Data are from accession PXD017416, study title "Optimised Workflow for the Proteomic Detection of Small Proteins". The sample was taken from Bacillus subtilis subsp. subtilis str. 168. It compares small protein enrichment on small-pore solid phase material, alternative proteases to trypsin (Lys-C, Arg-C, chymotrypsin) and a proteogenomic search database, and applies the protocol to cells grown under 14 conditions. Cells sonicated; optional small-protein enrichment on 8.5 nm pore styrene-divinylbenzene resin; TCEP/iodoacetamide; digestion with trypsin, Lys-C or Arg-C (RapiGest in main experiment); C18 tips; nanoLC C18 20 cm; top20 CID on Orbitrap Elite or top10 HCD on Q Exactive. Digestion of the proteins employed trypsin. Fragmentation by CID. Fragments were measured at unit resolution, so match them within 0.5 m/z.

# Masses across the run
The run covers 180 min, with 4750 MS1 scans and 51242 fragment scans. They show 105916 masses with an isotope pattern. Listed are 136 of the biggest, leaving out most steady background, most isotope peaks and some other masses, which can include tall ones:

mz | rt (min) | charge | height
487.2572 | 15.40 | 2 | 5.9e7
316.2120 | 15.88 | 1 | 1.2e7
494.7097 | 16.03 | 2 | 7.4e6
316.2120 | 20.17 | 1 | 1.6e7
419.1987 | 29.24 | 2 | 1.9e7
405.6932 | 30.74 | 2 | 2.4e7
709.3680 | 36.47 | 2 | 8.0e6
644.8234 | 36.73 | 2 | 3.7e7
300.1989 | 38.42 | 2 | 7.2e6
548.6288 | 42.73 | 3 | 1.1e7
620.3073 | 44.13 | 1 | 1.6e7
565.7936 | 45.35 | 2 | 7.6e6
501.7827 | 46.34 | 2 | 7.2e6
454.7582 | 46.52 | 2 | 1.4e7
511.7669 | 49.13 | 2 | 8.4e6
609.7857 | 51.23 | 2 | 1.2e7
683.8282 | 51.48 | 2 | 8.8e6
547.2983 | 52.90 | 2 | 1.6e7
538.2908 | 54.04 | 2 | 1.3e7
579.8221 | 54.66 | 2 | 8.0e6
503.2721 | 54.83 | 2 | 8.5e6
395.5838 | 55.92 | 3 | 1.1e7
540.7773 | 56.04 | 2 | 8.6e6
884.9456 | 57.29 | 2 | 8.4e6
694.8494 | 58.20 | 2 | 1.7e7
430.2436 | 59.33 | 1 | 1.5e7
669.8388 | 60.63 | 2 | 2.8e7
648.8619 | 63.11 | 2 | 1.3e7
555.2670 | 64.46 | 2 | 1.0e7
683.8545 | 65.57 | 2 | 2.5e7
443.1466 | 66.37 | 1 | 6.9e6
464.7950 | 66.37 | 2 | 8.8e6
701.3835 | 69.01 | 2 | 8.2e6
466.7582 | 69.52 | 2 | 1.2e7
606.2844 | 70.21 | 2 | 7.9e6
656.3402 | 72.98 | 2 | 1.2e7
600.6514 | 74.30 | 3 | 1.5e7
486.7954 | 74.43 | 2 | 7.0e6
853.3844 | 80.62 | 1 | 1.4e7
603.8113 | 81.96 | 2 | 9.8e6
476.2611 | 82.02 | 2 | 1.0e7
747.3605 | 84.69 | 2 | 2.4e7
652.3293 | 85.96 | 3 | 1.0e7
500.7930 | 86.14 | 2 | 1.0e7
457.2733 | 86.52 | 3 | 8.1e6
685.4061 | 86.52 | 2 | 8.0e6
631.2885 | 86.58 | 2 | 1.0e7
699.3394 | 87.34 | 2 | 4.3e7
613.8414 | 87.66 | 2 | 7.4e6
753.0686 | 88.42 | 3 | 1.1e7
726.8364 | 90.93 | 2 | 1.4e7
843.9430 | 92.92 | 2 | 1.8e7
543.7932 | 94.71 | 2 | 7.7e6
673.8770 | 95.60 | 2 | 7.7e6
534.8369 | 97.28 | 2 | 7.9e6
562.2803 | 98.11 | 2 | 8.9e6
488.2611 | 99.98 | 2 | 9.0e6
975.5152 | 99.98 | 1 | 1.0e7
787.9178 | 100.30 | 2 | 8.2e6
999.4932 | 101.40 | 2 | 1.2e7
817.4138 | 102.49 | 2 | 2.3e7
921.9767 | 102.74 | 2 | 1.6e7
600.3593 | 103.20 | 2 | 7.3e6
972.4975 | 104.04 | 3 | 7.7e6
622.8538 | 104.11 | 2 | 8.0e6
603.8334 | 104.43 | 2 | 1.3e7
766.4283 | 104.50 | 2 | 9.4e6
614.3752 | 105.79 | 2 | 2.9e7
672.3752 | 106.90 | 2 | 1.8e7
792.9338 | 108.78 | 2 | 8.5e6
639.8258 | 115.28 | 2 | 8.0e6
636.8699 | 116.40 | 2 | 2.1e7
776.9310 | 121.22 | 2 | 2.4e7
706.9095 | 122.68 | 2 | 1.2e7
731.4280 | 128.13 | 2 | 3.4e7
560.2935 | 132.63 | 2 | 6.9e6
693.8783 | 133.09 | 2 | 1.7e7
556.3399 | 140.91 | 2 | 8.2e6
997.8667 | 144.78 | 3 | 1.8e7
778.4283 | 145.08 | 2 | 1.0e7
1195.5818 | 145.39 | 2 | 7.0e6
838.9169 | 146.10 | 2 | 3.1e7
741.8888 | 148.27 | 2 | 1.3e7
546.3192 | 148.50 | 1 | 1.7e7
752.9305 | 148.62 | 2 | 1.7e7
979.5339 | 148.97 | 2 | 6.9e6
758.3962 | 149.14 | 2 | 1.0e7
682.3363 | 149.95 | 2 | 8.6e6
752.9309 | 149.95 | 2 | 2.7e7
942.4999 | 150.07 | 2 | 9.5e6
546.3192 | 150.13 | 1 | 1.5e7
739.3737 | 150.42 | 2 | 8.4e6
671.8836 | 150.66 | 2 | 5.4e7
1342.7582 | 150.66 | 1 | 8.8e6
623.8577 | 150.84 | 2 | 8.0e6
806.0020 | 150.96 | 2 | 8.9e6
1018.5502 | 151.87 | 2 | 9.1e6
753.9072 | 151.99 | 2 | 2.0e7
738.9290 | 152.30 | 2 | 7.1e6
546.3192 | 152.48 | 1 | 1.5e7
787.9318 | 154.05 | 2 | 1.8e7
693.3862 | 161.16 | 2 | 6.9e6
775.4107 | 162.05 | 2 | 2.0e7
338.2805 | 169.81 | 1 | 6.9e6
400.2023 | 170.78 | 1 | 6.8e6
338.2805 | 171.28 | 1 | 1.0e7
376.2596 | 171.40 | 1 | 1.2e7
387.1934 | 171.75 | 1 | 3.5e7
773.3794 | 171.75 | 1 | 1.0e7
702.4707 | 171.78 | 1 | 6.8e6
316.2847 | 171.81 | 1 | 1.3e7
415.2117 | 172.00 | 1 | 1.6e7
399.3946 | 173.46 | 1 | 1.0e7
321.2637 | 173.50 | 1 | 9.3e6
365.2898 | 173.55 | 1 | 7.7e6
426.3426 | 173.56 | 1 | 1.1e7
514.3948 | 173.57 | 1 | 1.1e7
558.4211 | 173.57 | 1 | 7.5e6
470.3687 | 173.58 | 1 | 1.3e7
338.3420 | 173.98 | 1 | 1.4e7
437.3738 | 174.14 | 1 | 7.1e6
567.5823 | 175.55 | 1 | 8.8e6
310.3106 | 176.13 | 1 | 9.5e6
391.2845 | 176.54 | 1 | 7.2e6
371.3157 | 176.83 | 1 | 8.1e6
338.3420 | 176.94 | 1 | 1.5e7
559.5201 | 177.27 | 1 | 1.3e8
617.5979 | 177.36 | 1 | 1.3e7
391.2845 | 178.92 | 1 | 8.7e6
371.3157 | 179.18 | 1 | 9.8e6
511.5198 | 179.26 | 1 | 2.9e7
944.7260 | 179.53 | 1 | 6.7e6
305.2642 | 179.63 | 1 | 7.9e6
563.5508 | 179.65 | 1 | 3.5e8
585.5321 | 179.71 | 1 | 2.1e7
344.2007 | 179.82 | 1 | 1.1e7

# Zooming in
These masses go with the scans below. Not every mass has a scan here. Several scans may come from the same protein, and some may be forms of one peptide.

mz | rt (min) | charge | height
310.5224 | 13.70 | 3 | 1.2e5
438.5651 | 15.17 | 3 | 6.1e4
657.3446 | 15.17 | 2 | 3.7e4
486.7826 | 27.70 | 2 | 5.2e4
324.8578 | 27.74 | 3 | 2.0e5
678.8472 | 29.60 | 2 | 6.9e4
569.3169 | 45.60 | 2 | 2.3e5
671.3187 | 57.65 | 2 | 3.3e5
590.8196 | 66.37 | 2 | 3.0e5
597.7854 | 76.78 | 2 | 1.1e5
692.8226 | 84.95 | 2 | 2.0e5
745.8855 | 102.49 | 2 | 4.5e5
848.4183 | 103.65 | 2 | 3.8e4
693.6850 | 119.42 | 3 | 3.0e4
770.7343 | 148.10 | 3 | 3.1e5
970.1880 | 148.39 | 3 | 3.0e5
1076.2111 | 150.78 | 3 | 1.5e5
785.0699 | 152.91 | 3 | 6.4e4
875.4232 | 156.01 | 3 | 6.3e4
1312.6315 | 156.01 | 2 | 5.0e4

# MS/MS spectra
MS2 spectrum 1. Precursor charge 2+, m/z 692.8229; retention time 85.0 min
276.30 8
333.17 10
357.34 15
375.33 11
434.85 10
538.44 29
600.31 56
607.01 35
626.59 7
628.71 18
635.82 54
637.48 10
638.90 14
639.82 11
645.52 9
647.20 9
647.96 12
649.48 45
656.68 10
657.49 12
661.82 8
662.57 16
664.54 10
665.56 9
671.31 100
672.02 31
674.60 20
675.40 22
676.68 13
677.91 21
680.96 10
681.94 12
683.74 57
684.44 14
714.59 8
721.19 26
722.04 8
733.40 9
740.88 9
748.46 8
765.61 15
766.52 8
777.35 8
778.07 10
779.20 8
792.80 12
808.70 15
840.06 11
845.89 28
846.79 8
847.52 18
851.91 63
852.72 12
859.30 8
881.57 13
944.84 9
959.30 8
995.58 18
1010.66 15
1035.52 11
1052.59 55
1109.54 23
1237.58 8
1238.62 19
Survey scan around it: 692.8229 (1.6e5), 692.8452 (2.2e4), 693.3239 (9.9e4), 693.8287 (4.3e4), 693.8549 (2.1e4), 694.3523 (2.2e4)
Top hit: (+43.01)-AAFGNDEVYVEK
ID confidence: favoured
Source protein: Pyruvate carboxylase (pyc, Q9KWU4), if the peptide is right
Annotation: 276.30 = y2 +EK; 375.33 = y3 +V; 538.44 = y4 +Y; 637.48 = y5 +V; 881.57 = y7 +DE; 995.58 = y8 +N; 1052.59 = y9 +G; 600.31 = y10^2 +F; 635.82 = y11^2 +A; 333.17 = b3 +(+43.01)-AAF; 847.52 = b8; 1010.66 = b9 +Y; 1109.54 = b10 +V; 1238.62 = b11 +E; 357.34 = y3-18; 1035.52 = y9-17; 748.46 = b7 or y6-18; 683.74 = precursor-18^2

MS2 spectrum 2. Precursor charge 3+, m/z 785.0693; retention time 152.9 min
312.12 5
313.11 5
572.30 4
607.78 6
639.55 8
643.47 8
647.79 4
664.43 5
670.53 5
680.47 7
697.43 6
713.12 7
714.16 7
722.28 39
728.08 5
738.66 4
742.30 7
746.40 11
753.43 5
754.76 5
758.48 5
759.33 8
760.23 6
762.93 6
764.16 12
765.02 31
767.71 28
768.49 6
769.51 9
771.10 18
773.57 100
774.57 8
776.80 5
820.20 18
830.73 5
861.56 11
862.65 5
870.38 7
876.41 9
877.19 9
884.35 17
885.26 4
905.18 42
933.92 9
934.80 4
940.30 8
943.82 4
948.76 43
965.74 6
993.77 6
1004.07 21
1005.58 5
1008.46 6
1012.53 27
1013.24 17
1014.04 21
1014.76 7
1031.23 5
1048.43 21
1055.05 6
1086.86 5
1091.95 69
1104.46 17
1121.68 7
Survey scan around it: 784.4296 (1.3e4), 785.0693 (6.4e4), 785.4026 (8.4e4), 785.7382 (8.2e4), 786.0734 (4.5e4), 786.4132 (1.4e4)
Top hit: (-17.03)-QSAQFGIDVFRIFDSLNWVK
ID confidence: secure
Source protein: a variant or close relative of Pyruvate carboxylase (pyc, Q9KWU4)
Annotation: 746.40 = y6; 861.56 = y7 +D; 1008.46 = y8 +F; 639.55 = y10^2 +RI; 820.20 = y13^2 +DVF; 876.41 = y14^2 +I; 905.18 = y15^2 +G; 1104.46 = b19^2 or y9-17; 862.65 = y7+i

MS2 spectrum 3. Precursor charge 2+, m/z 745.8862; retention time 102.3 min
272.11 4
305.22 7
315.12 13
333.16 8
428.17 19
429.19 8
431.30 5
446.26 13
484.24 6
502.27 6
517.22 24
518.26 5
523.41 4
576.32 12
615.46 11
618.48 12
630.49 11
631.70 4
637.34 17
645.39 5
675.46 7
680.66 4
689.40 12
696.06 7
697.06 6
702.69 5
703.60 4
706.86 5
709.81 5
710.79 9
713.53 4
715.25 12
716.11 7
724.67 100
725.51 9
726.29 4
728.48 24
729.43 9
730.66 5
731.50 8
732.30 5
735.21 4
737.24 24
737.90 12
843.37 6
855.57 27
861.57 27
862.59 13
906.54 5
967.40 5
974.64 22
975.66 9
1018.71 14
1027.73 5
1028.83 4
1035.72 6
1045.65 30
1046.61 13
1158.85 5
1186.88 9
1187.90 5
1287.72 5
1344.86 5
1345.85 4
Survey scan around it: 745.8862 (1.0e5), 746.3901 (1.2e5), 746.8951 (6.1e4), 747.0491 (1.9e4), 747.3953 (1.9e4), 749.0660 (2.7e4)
Top hit: (+43.01)-GMTLAIDAVRDTGK
ID confidence: probable
Source protein: Pyruvate carboxylase (pyc, Q9KWU4)
Annotation: 576.32 = y5; 675.46 = y6 +V; 861.57 = y8 +DA; 431.30 = y8^2; 974.64 = y9 +I; 1045.65 = y10 +A; 523.41 = y10^2; 696.06 = y13^2 +MTL; 333.16 = b3 +(+43.01)-GMT; 446.26 = b4 +L; 517.22 = b5 +A; 630.49 = b6 +I; 1186.88 = b11; 1287.72 = b12 +T; 1344.86 = b13 +G; 728.48 = y7-18; 843.37 = y8-18; 1027.73 = y10-18; 315.12 = b3-18; 428.17 = b4-18; 737.24 = precursor-18^2; 518.26 = b5+i; 729.43 = y7-18+i; 862.59 = y8+i; 975.66 = y9+i; 1046.61 = y10+i; 1187.90 = b11+i; 1345.85 = b13+i

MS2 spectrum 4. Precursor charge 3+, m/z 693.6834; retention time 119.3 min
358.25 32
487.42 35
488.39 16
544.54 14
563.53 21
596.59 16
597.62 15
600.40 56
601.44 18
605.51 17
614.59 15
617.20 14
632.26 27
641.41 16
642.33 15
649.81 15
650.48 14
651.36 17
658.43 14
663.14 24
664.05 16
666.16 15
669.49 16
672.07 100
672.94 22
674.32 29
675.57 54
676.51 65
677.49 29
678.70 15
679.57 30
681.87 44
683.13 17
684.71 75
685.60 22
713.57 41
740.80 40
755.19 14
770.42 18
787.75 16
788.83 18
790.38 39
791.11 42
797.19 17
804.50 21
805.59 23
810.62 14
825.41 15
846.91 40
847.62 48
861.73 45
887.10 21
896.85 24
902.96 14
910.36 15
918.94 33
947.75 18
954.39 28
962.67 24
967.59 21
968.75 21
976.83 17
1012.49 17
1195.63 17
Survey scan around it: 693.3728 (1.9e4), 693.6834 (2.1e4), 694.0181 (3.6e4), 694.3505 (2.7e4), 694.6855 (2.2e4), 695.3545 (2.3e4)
Top hit: (+43.01)-AAFGNDEVYVEKLIENPK
ID confidence: favoured
Next best: AAFGNDEVYVEK(+43.01)LIENPK [outside chance]
The peaks do not settle the modification site.
Source protein: Pyruvate carboxylase (pyc, Q9KWU4)
Annotation, assuming the first: 358.25 = y3 +NPK; 487.42 = y4 +E; 600.40 = y5 +I; 713.57 = y6 +L; 617.20 = y10^2; 947.75 = y16^2; 632.26 = y16^3; 847.62 = b8; 740.80 = b13^2; 797.19 = b14^2 +I; 861.73 = b15^2 +E; 918.94 = b16^2 +N; 488.39 = y4+i; 601.44 = y5+i

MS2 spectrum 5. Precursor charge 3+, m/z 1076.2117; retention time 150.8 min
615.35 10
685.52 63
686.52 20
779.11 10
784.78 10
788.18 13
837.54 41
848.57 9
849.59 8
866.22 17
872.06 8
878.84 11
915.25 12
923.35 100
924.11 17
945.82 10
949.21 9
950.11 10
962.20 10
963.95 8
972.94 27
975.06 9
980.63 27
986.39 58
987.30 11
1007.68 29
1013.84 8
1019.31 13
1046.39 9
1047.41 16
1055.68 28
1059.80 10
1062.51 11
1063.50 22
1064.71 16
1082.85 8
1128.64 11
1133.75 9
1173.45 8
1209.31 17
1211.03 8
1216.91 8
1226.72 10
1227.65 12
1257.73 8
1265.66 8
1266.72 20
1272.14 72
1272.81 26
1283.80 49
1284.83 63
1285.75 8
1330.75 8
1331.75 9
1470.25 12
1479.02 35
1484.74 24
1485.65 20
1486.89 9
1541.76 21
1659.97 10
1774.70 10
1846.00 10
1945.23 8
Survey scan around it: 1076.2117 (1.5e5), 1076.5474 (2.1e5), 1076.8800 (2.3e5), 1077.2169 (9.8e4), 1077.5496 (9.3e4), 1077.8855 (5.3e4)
Top hit: (+43.01)-EVPNTLFQMLLRSSNAVGYTNYPDNVIK
ID confidence: uncertain
Source protein: Pyruvate carboxylase (pyc, Q9KWU4), if the peptide is right
Annotation: 685.52 = y6; 848.57 = y7 +Y; 1063.50 = y9 +TN; 1226.72 = y10 +Y; 1283.80 = y11 +G; 784.78 = y14^2 +NAV; 1062.51 = y19^2; 1019.31 = y27^3; 1659.97 = b14; 923.35 = b16^2 +NA; 972.94 = b17^2 +V; 1082.85 = b19^2 +GY; 1266.72 = y11-17; 1265.66 = y22^2 or y11-18; 686.52 = y6+i

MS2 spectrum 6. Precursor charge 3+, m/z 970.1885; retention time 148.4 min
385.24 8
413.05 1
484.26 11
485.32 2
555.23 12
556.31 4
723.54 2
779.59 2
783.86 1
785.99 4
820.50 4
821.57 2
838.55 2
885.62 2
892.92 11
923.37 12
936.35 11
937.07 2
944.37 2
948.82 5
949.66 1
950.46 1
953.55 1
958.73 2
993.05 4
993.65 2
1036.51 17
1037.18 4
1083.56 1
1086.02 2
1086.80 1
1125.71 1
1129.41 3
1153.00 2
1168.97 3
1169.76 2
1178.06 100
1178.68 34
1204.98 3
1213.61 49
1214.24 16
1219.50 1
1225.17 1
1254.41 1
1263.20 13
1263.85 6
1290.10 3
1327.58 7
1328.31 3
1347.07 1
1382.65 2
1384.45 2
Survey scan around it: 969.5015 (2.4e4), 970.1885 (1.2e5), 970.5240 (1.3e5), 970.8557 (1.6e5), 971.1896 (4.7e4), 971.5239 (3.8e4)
Top hit: (+43.01)-VIEVAPSVSLSPELRDQIC(+57.02)EAAVALAK
ID confidence: probable
Source protein: Pyruvate carboxylase (pyc, Q9KWU4)
Annotation: 892.92 = y16^2; 936.35 = y17^2 +S; 1036.51 = y19^2 +SL; 1129.41 = y21^2 +SV; 1178.06 = y22^2 +P; 1213.61 = y23^2 +A; 1327.58 = y25^2 +EV; 484.26 = b4; 555.23 = b5 +A; 820.50 = b8-18; 485.32 = b4+i; 556.31 = b5+i; 821.57 = b8-18+i

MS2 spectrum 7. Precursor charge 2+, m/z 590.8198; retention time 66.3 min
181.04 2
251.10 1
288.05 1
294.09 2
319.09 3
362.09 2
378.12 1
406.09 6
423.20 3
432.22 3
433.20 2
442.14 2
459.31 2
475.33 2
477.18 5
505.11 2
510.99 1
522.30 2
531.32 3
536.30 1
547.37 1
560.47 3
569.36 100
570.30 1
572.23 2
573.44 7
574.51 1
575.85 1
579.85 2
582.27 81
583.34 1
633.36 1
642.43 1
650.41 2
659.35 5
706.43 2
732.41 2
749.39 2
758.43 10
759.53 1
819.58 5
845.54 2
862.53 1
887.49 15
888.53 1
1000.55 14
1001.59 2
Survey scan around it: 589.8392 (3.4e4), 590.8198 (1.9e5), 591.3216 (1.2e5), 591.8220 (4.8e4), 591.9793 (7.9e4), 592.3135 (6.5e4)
Top hit: (+43.01)-HIEVQVIGDK
ID confidence: probable
Source protein: Pyruvate carboxylase (pyc, Q9KWU4)
Annotation: 319.09 = y3 +GDK; 432.22 = y4 +I; 531.32 = y5 +V; 659.35 = y6 +Q; 758.43 = y7 +V; 887.49 = y8 +E; 1000.55 = y9 +I; 423.20 = b3 +(+43.01)-HIE; 522.30 = b4 +V; 749.39 = b6 +QV; 582.27 = precursor-18^2; 759.53 = y7+i; 888.53 = y8+i; 1001.59 = y9+i

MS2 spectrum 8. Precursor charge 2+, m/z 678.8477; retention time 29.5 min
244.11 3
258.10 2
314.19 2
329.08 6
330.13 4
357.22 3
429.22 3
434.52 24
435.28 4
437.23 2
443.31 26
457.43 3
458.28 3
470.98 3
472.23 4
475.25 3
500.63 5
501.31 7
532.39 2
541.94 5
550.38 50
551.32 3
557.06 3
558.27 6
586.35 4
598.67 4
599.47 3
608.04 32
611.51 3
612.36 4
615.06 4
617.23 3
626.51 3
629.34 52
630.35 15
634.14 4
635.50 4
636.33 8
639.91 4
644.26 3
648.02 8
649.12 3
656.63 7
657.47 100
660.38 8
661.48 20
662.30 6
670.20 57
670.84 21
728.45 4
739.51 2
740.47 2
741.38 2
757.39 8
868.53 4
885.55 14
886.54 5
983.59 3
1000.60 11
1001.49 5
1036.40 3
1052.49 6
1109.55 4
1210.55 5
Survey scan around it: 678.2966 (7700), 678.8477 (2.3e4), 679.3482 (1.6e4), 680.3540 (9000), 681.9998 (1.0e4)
Top hit: (+43.01)-VDVDQQPARGTK
ID confidence: probable
Source protein: Pyruvate carboxylase (pyc, Q9KWU4)
Annotation: 532.39 = y5; 629.34 = y6 +P; 757.39 = y7 +Q; 885.55 = y8 +Q; 1000.60 = y9 +D; 550.38 = y10^2 +V; 608.04 = y11^2 +D; 258.10 = b2 +(+43.01)-VD; 357.22 = b3 +V; 472.23 = b4 +D; 1052.49 = b9; 1109.55 = b10 +G; 1210.55 = b11 +T; 612.36 = y6-17; 740.47 = y7-17; 434.52 = y8-18^2; 329.08 = a3; 443.31 = y8^2 or y4-18; 670.20 = precursor-18^2; 630.35 = y6+i; 886.54 = y8+i; 1001.49 = y9+i

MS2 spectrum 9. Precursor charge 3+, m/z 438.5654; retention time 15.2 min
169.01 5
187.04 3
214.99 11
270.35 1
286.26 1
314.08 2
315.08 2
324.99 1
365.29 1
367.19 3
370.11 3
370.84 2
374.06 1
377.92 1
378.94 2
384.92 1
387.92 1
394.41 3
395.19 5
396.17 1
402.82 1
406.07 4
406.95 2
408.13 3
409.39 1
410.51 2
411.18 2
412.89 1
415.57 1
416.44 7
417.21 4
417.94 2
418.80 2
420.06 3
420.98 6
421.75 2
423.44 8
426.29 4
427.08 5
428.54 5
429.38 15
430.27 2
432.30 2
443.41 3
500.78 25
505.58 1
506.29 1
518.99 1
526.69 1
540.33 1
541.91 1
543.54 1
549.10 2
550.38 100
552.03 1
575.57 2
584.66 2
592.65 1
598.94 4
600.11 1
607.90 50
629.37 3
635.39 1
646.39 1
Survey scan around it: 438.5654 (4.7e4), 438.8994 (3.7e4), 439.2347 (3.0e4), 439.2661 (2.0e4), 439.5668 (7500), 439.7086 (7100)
Relative to scan 8, this peptide measures about 43.01 Da lighter. The peaks in common include scan 8's y6, y10^2 and y11^2. Shifted by that mass: that scan's b2 to 214.99, b4 to 429.38.
Top hit: VDVDQQPARGTK
ID confidence: secure
Source protein: Pyruvate carboxylase (pyc, Q9KWU4)
Annotation: 629.37 = y6; 500.78 = y9^2 +DQQ; 550.38 = y10^2 +V; 607.90 = y11^2 +D; 214.99 = b2 +VD; 429.38 = b4 +VD; 187.04 = a2; 430.27 = b4+i

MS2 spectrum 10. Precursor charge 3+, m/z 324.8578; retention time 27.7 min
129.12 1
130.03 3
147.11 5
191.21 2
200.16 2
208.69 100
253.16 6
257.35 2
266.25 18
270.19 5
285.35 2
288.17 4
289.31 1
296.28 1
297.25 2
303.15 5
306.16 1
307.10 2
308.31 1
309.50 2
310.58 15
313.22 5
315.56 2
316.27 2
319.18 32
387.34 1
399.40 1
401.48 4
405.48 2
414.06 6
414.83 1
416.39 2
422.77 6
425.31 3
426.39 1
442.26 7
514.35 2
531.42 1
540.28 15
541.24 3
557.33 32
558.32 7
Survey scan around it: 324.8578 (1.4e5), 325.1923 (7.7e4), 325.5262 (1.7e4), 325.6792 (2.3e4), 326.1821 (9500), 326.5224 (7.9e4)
Top hit: (+43.01)-RLEDLRK
ID confidence: probable
Source protein: Pyruvate carboxylase (pyc, Q9KWU4)
Annotation: 147.11 = y1 +K; 303.15 = y2 +R; 208.69 = y3^2 +L; 266.25 = y4^2 +D; 313.22 = b2 +(+43.01)-RL; 442.26 = b3 +E; 557.33 = b4 +D; 425.31 = b3-17; 540.28 = b4-17; 319.18 = precursor-18^3; 426.39 = b3-17+i; 541.24 = b4-17+i; 558.32 = b4+i

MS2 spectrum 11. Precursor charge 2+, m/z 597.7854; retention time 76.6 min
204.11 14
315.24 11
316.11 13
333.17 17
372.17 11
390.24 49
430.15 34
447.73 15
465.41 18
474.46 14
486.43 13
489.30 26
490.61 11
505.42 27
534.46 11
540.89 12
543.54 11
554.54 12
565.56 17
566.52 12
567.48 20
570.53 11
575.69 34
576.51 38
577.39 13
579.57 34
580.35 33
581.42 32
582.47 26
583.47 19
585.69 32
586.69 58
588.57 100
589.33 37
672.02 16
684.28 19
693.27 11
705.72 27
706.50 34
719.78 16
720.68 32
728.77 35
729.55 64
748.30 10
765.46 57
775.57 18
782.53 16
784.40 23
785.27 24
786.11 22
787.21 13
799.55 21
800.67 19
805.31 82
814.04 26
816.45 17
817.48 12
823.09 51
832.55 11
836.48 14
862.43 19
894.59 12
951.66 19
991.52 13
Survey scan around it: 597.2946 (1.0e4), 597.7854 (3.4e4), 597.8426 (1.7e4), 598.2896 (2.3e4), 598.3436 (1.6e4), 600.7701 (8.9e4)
Top hit: (+43.01)-ADEAYLVGEGK
ID confidence: probable
Source protein: Pyruvate carboxylase (pyc, Q9KWU4)
Annotation: 204.11 = y2 +GK; 333.17 = y3 +E; 390.24 = y4 +G; 489.30 = y5 +V; 765.46 = y7 +YL; 836.48 = y8 +A; 540.89 = y10^2 +DE; 430.15 = b4; 805.31 = b7 +YLV; 862.43 = b8 +G; 991.52 = b9 +E; 315.24 = y3-18; 588.57 = precursor-18^2

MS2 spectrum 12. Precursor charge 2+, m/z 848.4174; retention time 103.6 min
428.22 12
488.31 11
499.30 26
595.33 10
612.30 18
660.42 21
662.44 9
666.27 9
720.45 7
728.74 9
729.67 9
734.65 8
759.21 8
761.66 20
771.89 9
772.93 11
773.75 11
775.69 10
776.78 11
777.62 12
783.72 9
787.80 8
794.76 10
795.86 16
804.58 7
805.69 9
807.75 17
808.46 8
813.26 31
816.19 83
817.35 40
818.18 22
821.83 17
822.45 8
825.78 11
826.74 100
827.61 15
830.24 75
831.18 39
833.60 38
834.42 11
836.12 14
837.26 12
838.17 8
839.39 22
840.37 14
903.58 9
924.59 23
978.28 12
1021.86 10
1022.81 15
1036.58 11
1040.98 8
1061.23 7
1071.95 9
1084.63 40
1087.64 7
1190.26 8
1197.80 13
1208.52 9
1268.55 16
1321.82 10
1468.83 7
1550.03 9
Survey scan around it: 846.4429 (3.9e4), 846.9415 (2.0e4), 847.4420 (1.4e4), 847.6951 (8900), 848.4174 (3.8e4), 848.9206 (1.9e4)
Top hit: (+57.02)-VAEAAIC(+57.02)YTGDILDK
ID confidence: favoured
Source protein: Pyruvate carboxylase (pyc, Q9KWU4), if the peptide is right
Annotation: 488.31 = y4; 660.42 = y6 +GD; 924.59 = y8 +YT; 1084.63 = y9 +C(+57.02); 1197.80 = y10 +I; 1268.55 = y11 +A; 1468.83 = y13 +EA; 428.22 = b4; 499.30 = b5 +A; 612.30 = b6 +I; 1036.58 = b9 +C(+57.02)YT; 1208.52 = b11 +GD; 761.66 = y7 or y14-18^2; 1321.82 = b12 or y12-18; 839.39 = precursor-18^2

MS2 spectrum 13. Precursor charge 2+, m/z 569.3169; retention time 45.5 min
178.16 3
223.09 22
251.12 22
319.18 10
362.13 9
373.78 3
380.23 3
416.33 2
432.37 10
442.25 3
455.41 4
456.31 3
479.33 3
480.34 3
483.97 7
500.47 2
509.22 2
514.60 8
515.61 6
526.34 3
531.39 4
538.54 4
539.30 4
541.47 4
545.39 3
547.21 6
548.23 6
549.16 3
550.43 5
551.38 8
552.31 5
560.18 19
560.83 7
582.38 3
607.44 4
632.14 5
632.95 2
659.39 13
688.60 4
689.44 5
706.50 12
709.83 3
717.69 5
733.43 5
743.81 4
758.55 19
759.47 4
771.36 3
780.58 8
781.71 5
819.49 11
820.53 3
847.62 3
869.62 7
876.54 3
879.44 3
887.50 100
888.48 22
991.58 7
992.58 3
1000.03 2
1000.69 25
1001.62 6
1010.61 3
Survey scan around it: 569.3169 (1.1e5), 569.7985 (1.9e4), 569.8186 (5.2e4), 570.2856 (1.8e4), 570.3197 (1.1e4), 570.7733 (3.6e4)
Relative to scan 7, the neutral mass is about 43.01 Da lighter. The peaks in common include scan 7's y3, y4, y5, y6, y7, y8 and y9. Shifted by that mass: scan 7's b3 to 380.23, b4 to 479.33, b6 to 706.50.
Top hit: HIEVQVIGDK
ID confidence: secure
Source protein: Pyruvate carboxylase (pyc, Q9KWU4)
Annotation: 319.18 = y3 +GDK; 432.37 = y4 +I; 531.39 = y5 +V; 659.39 = y6 +Q; 758.55 = y7 +V; 887.50 = y8 +E; 1000.69 = y9 +I; 251.12 = b2 +HI; 380.23 = b3 +E; 479.33 = b4 +V; 607.44 = b5 +Q; 706.50 = b6 +V; 819.49 = b7 +I; 876.54 = b8 +G; 991.58 = b9 +D; 362.13 = b3-18; 689.44 = b6-17; 223.09 = a2; 560.18 = precursor-18^2; 759.47 = y7+i; 820.53 = b7+i; 888.48 = y8+i; 992.58 = b9+i; 1001.62 = y9+i

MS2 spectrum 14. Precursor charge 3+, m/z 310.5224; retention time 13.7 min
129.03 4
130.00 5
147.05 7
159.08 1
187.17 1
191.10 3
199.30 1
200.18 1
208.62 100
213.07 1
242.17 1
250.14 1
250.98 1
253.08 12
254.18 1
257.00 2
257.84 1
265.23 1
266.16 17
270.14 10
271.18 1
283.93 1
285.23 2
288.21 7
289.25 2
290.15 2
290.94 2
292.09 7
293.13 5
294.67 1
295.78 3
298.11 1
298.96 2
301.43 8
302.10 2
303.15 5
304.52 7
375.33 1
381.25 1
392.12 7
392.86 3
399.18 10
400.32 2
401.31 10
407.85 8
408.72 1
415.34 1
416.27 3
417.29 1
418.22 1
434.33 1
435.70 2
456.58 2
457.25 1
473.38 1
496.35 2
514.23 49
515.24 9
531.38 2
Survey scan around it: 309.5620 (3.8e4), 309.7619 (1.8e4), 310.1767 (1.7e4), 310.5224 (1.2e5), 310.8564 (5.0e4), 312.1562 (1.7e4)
Relative to scan 10, this peptide measures about 43.01 Da lighter. Recurring here: that scan's y1, y2, y3^2 and y4^2. Shifted by that mass: scan 10's b2 to 270.14, b3 to 399.18, b4 to 514.23.
Top hit: RLEDLRK
ID confidence: secure
Source protein: Pyruvate carboxylase (pyc, Q9KWU4)
Annotation: 147.05 = y1 +K; 303.15 = y2 +R; 416.27 = y3 +L; 208.62 = y3^2; 266.16 = y4^2 +D; 270.14 = b2 +RL; 399.18 = b3 +E; 514.23 = b4 +D; 392.12 = b6^2 +LR; 130.00 = y1-17; 253.08 = b2-17; 400.32 = b3+i; 417.29 = y3+i; 515.24 = b4+i

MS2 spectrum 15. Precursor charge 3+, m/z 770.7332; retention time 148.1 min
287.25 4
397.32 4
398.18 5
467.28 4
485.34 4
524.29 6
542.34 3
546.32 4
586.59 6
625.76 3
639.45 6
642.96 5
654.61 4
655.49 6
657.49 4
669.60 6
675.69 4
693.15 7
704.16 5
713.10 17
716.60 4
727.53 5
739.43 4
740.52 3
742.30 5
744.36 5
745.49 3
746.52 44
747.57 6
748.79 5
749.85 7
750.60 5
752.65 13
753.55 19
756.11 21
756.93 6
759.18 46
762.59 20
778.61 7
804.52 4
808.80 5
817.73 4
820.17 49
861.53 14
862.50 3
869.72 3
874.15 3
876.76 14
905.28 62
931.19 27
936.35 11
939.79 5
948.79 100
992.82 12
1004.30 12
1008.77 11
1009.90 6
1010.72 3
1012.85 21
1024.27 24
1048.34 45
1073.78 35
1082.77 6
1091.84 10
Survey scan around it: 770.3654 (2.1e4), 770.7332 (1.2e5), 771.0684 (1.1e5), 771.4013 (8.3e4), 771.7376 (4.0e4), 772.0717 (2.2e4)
Top hit: QSAQSGIDVFRIFDSLNWVK
ID confidence: secure
Source protein: Pyruvate carboxylase (pyc, Q9KWU4)
Annotation: 546.32 = y4; 746.52 = y6 +SL; 861.53 = y7 +D; 1008.77 = y8 +F; 639.45 = y10^2 +RI; 713.10 = y11^2 +F; 762.59 = y12^2 +V; 820.17 = y13^2 +D; 876.76 = y14^2 +I; 905.28 = y15^2 +G; 948.79 = y16^2 +S; 1012.85 = y17^2 +Q; 1048.34 = y18^2 +A; 1091.84 = y19^2 +S; 287.25 = b3 +QSA; 753.55 = y12-18^2; 397.32 = b4-18; 931.19 = b17-18^2; 1024.27 = b18-18^2; 1073.78 = b19-18^2; 747.57 = y6+i; 862.50 = y7+i; 1009.90 = y8+i

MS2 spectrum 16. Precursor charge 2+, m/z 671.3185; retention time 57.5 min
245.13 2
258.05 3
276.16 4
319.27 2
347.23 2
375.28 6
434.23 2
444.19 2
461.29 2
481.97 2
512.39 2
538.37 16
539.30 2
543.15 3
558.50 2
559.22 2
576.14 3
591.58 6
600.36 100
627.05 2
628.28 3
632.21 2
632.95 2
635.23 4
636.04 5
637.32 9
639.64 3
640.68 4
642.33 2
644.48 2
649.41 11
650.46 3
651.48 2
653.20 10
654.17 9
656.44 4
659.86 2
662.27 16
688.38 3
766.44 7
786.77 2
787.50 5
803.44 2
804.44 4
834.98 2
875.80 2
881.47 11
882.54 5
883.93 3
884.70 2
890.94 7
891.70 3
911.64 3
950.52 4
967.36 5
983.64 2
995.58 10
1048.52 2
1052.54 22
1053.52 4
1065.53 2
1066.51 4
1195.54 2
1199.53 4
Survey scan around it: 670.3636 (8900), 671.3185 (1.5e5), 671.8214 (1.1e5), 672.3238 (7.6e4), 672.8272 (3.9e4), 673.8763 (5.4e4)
Top hit: AAFGNDEVYVEK
ID confidence: secure
Source protein: Pyruvate carboxylase (pyc, Q9KWU4)
Annotation: 276.16 = y2 +EK; 375.28 = y3 +V; 538.37 = y4 +Y; 637.32 = y5 +V; 766.44 = y6 +E; 881.47 = y7 +D; 995.58 = y8 +N; 1052.54 = y9 +G; 1199.53 = y10 +F; 600.36 = y10^2; 636.04 = y11^2 +A; 347.23 = b4; 461.29 = b5 +N; 576.14 = b6 +D; 804.44 = b8 +EV; 967.36 = b9 +Y; 1066.51 = b10 +V; 1195.54 = b11 +E; 444.19 = b5-17; 559.22 = b6-17; 688.38 = b7-17; 950.52 = b9-17; 1048.52 = b10-18; 662.27 = precursor-18^2; 539.30 = y4+i; 882.54 = y7+i; 1053.52 = y9+i

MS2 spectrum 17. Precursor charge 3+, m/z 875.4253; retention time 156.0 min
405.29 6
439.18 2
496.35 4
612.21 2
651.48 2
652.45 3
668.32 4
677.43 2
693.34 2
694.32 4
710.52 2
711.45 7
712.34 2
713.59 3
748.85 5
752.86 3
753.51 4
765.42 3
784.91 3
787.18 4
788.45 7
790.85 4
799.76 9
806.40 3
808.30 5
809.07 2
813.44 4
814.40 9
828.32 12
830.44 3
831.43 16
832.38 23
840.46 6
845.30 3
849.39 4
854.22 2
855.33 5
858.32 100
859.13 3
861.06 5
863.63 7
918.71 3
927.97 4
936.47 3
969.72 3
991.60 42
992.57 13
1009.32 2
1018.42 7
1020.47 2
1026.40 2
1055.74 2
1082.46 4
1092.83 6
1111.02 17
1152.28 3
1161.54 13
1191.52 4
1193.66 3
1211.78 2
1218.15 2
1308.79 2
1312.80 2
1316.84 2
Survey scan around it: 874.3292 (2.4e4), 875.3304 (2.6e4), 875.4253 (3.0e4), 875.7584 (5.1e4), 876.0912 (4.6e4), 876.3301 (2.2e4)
Top hit: (+43.01)-FLTGQYDTSFIDTTPELFNFPK
ID confidence: probable
Source protein: Pyruvate carboxylase (pyc, Q9KWU4)
Annotation: 652.45 = y5; 765.42 = y6 +L; 991.60 = y8 +PE; 1193.66 = y10 +TT; 1308.79 = y11 +D; 711.45 = y12^2 +I; 828.32 = y14^2 +SF; 936.47 = y16^2 +DT; 1111.02 = y19^2 +GQY; 1161.54 = y20^2 +T; 405.29 = b3 +(+43.01)-FLT; 753.51 = b6 +GQY; 992.57 = y8+i

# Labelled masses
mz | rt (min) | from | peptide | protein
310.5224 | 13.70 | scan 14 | RLEDLRK | pyc
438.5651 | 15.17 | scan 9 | VDVDQQPARGTK | pyc
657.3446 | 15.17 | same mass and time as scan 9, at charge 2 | VDVDQQPARGTK | pyc
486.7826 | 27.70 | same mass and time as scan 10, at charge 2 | (+43.01)-RLEDLRK | pyc
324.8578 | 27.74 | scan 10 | (+43.01)-RLEDLRK | pyc
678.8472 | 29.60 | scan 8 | (+43.01)-VDVDQQPARGTK | pyc
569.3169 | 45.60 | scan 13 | HIEVQVIGDK | pyc
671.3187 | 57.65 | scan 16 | AAFGNDEVYVEK | pyc
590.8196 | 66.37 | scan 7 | (+43.01)-HIEVQVIGDK | pyc
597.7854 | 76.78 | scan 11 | (+43.01)-ADEAYLVGEGK | pyc
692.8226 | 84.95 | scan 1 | (+43.01)-AAFGNDEVYVEK (uncertain) | pyc, if the peptide is right
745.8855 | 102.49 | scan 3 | (+43.01)-GMTLAIDAVRDTGK | pyc
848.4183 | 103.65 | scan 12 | (+57.02)-VAEAAIC(+57.02)YTGDILDK (uncertain) | pyc, if the peptide is right
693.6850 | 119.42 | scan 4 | (+43.01)-AAFGNDEVYVEKLIENPK (site uncertain) | pyc
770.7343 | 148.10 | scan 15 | QSAQSGIDVFRIFDSLNWVK | pyc
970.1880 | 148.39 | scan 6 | (+43.01)-VIEVAPSVSLSPELRDQIC(+57.02)EAAVALAK | pyc
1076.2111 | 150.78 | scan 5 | (+43.01)-EVPNTLFQMLLRSSNAVGYTNYPDNVIK (uncertain) | pyc, if the peptide is right
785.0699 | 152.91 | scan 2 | (-17.03)-QSAQFGIDVFRIFDSLNWVK | a variant or close relative of pyc
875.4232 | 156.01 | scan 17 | (+43.01)-FLTGQYDTSFIDTTPELFNFPK | pyc
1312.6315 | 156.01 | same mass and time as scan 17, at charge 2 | (+43.01)-FLTGQYDTSFIDTTPELFNFPK | pyc

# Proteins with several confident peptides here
- Scans 2, 3, 4, 6, 7, 8, 9, 10, 11, 13, 14, 15, 16 and 17: 11 peptides of Pyruvate carboxylase (pyc, Q9KWU4) or of its close relatives. Scans 1, 5 and 12 may belong here too.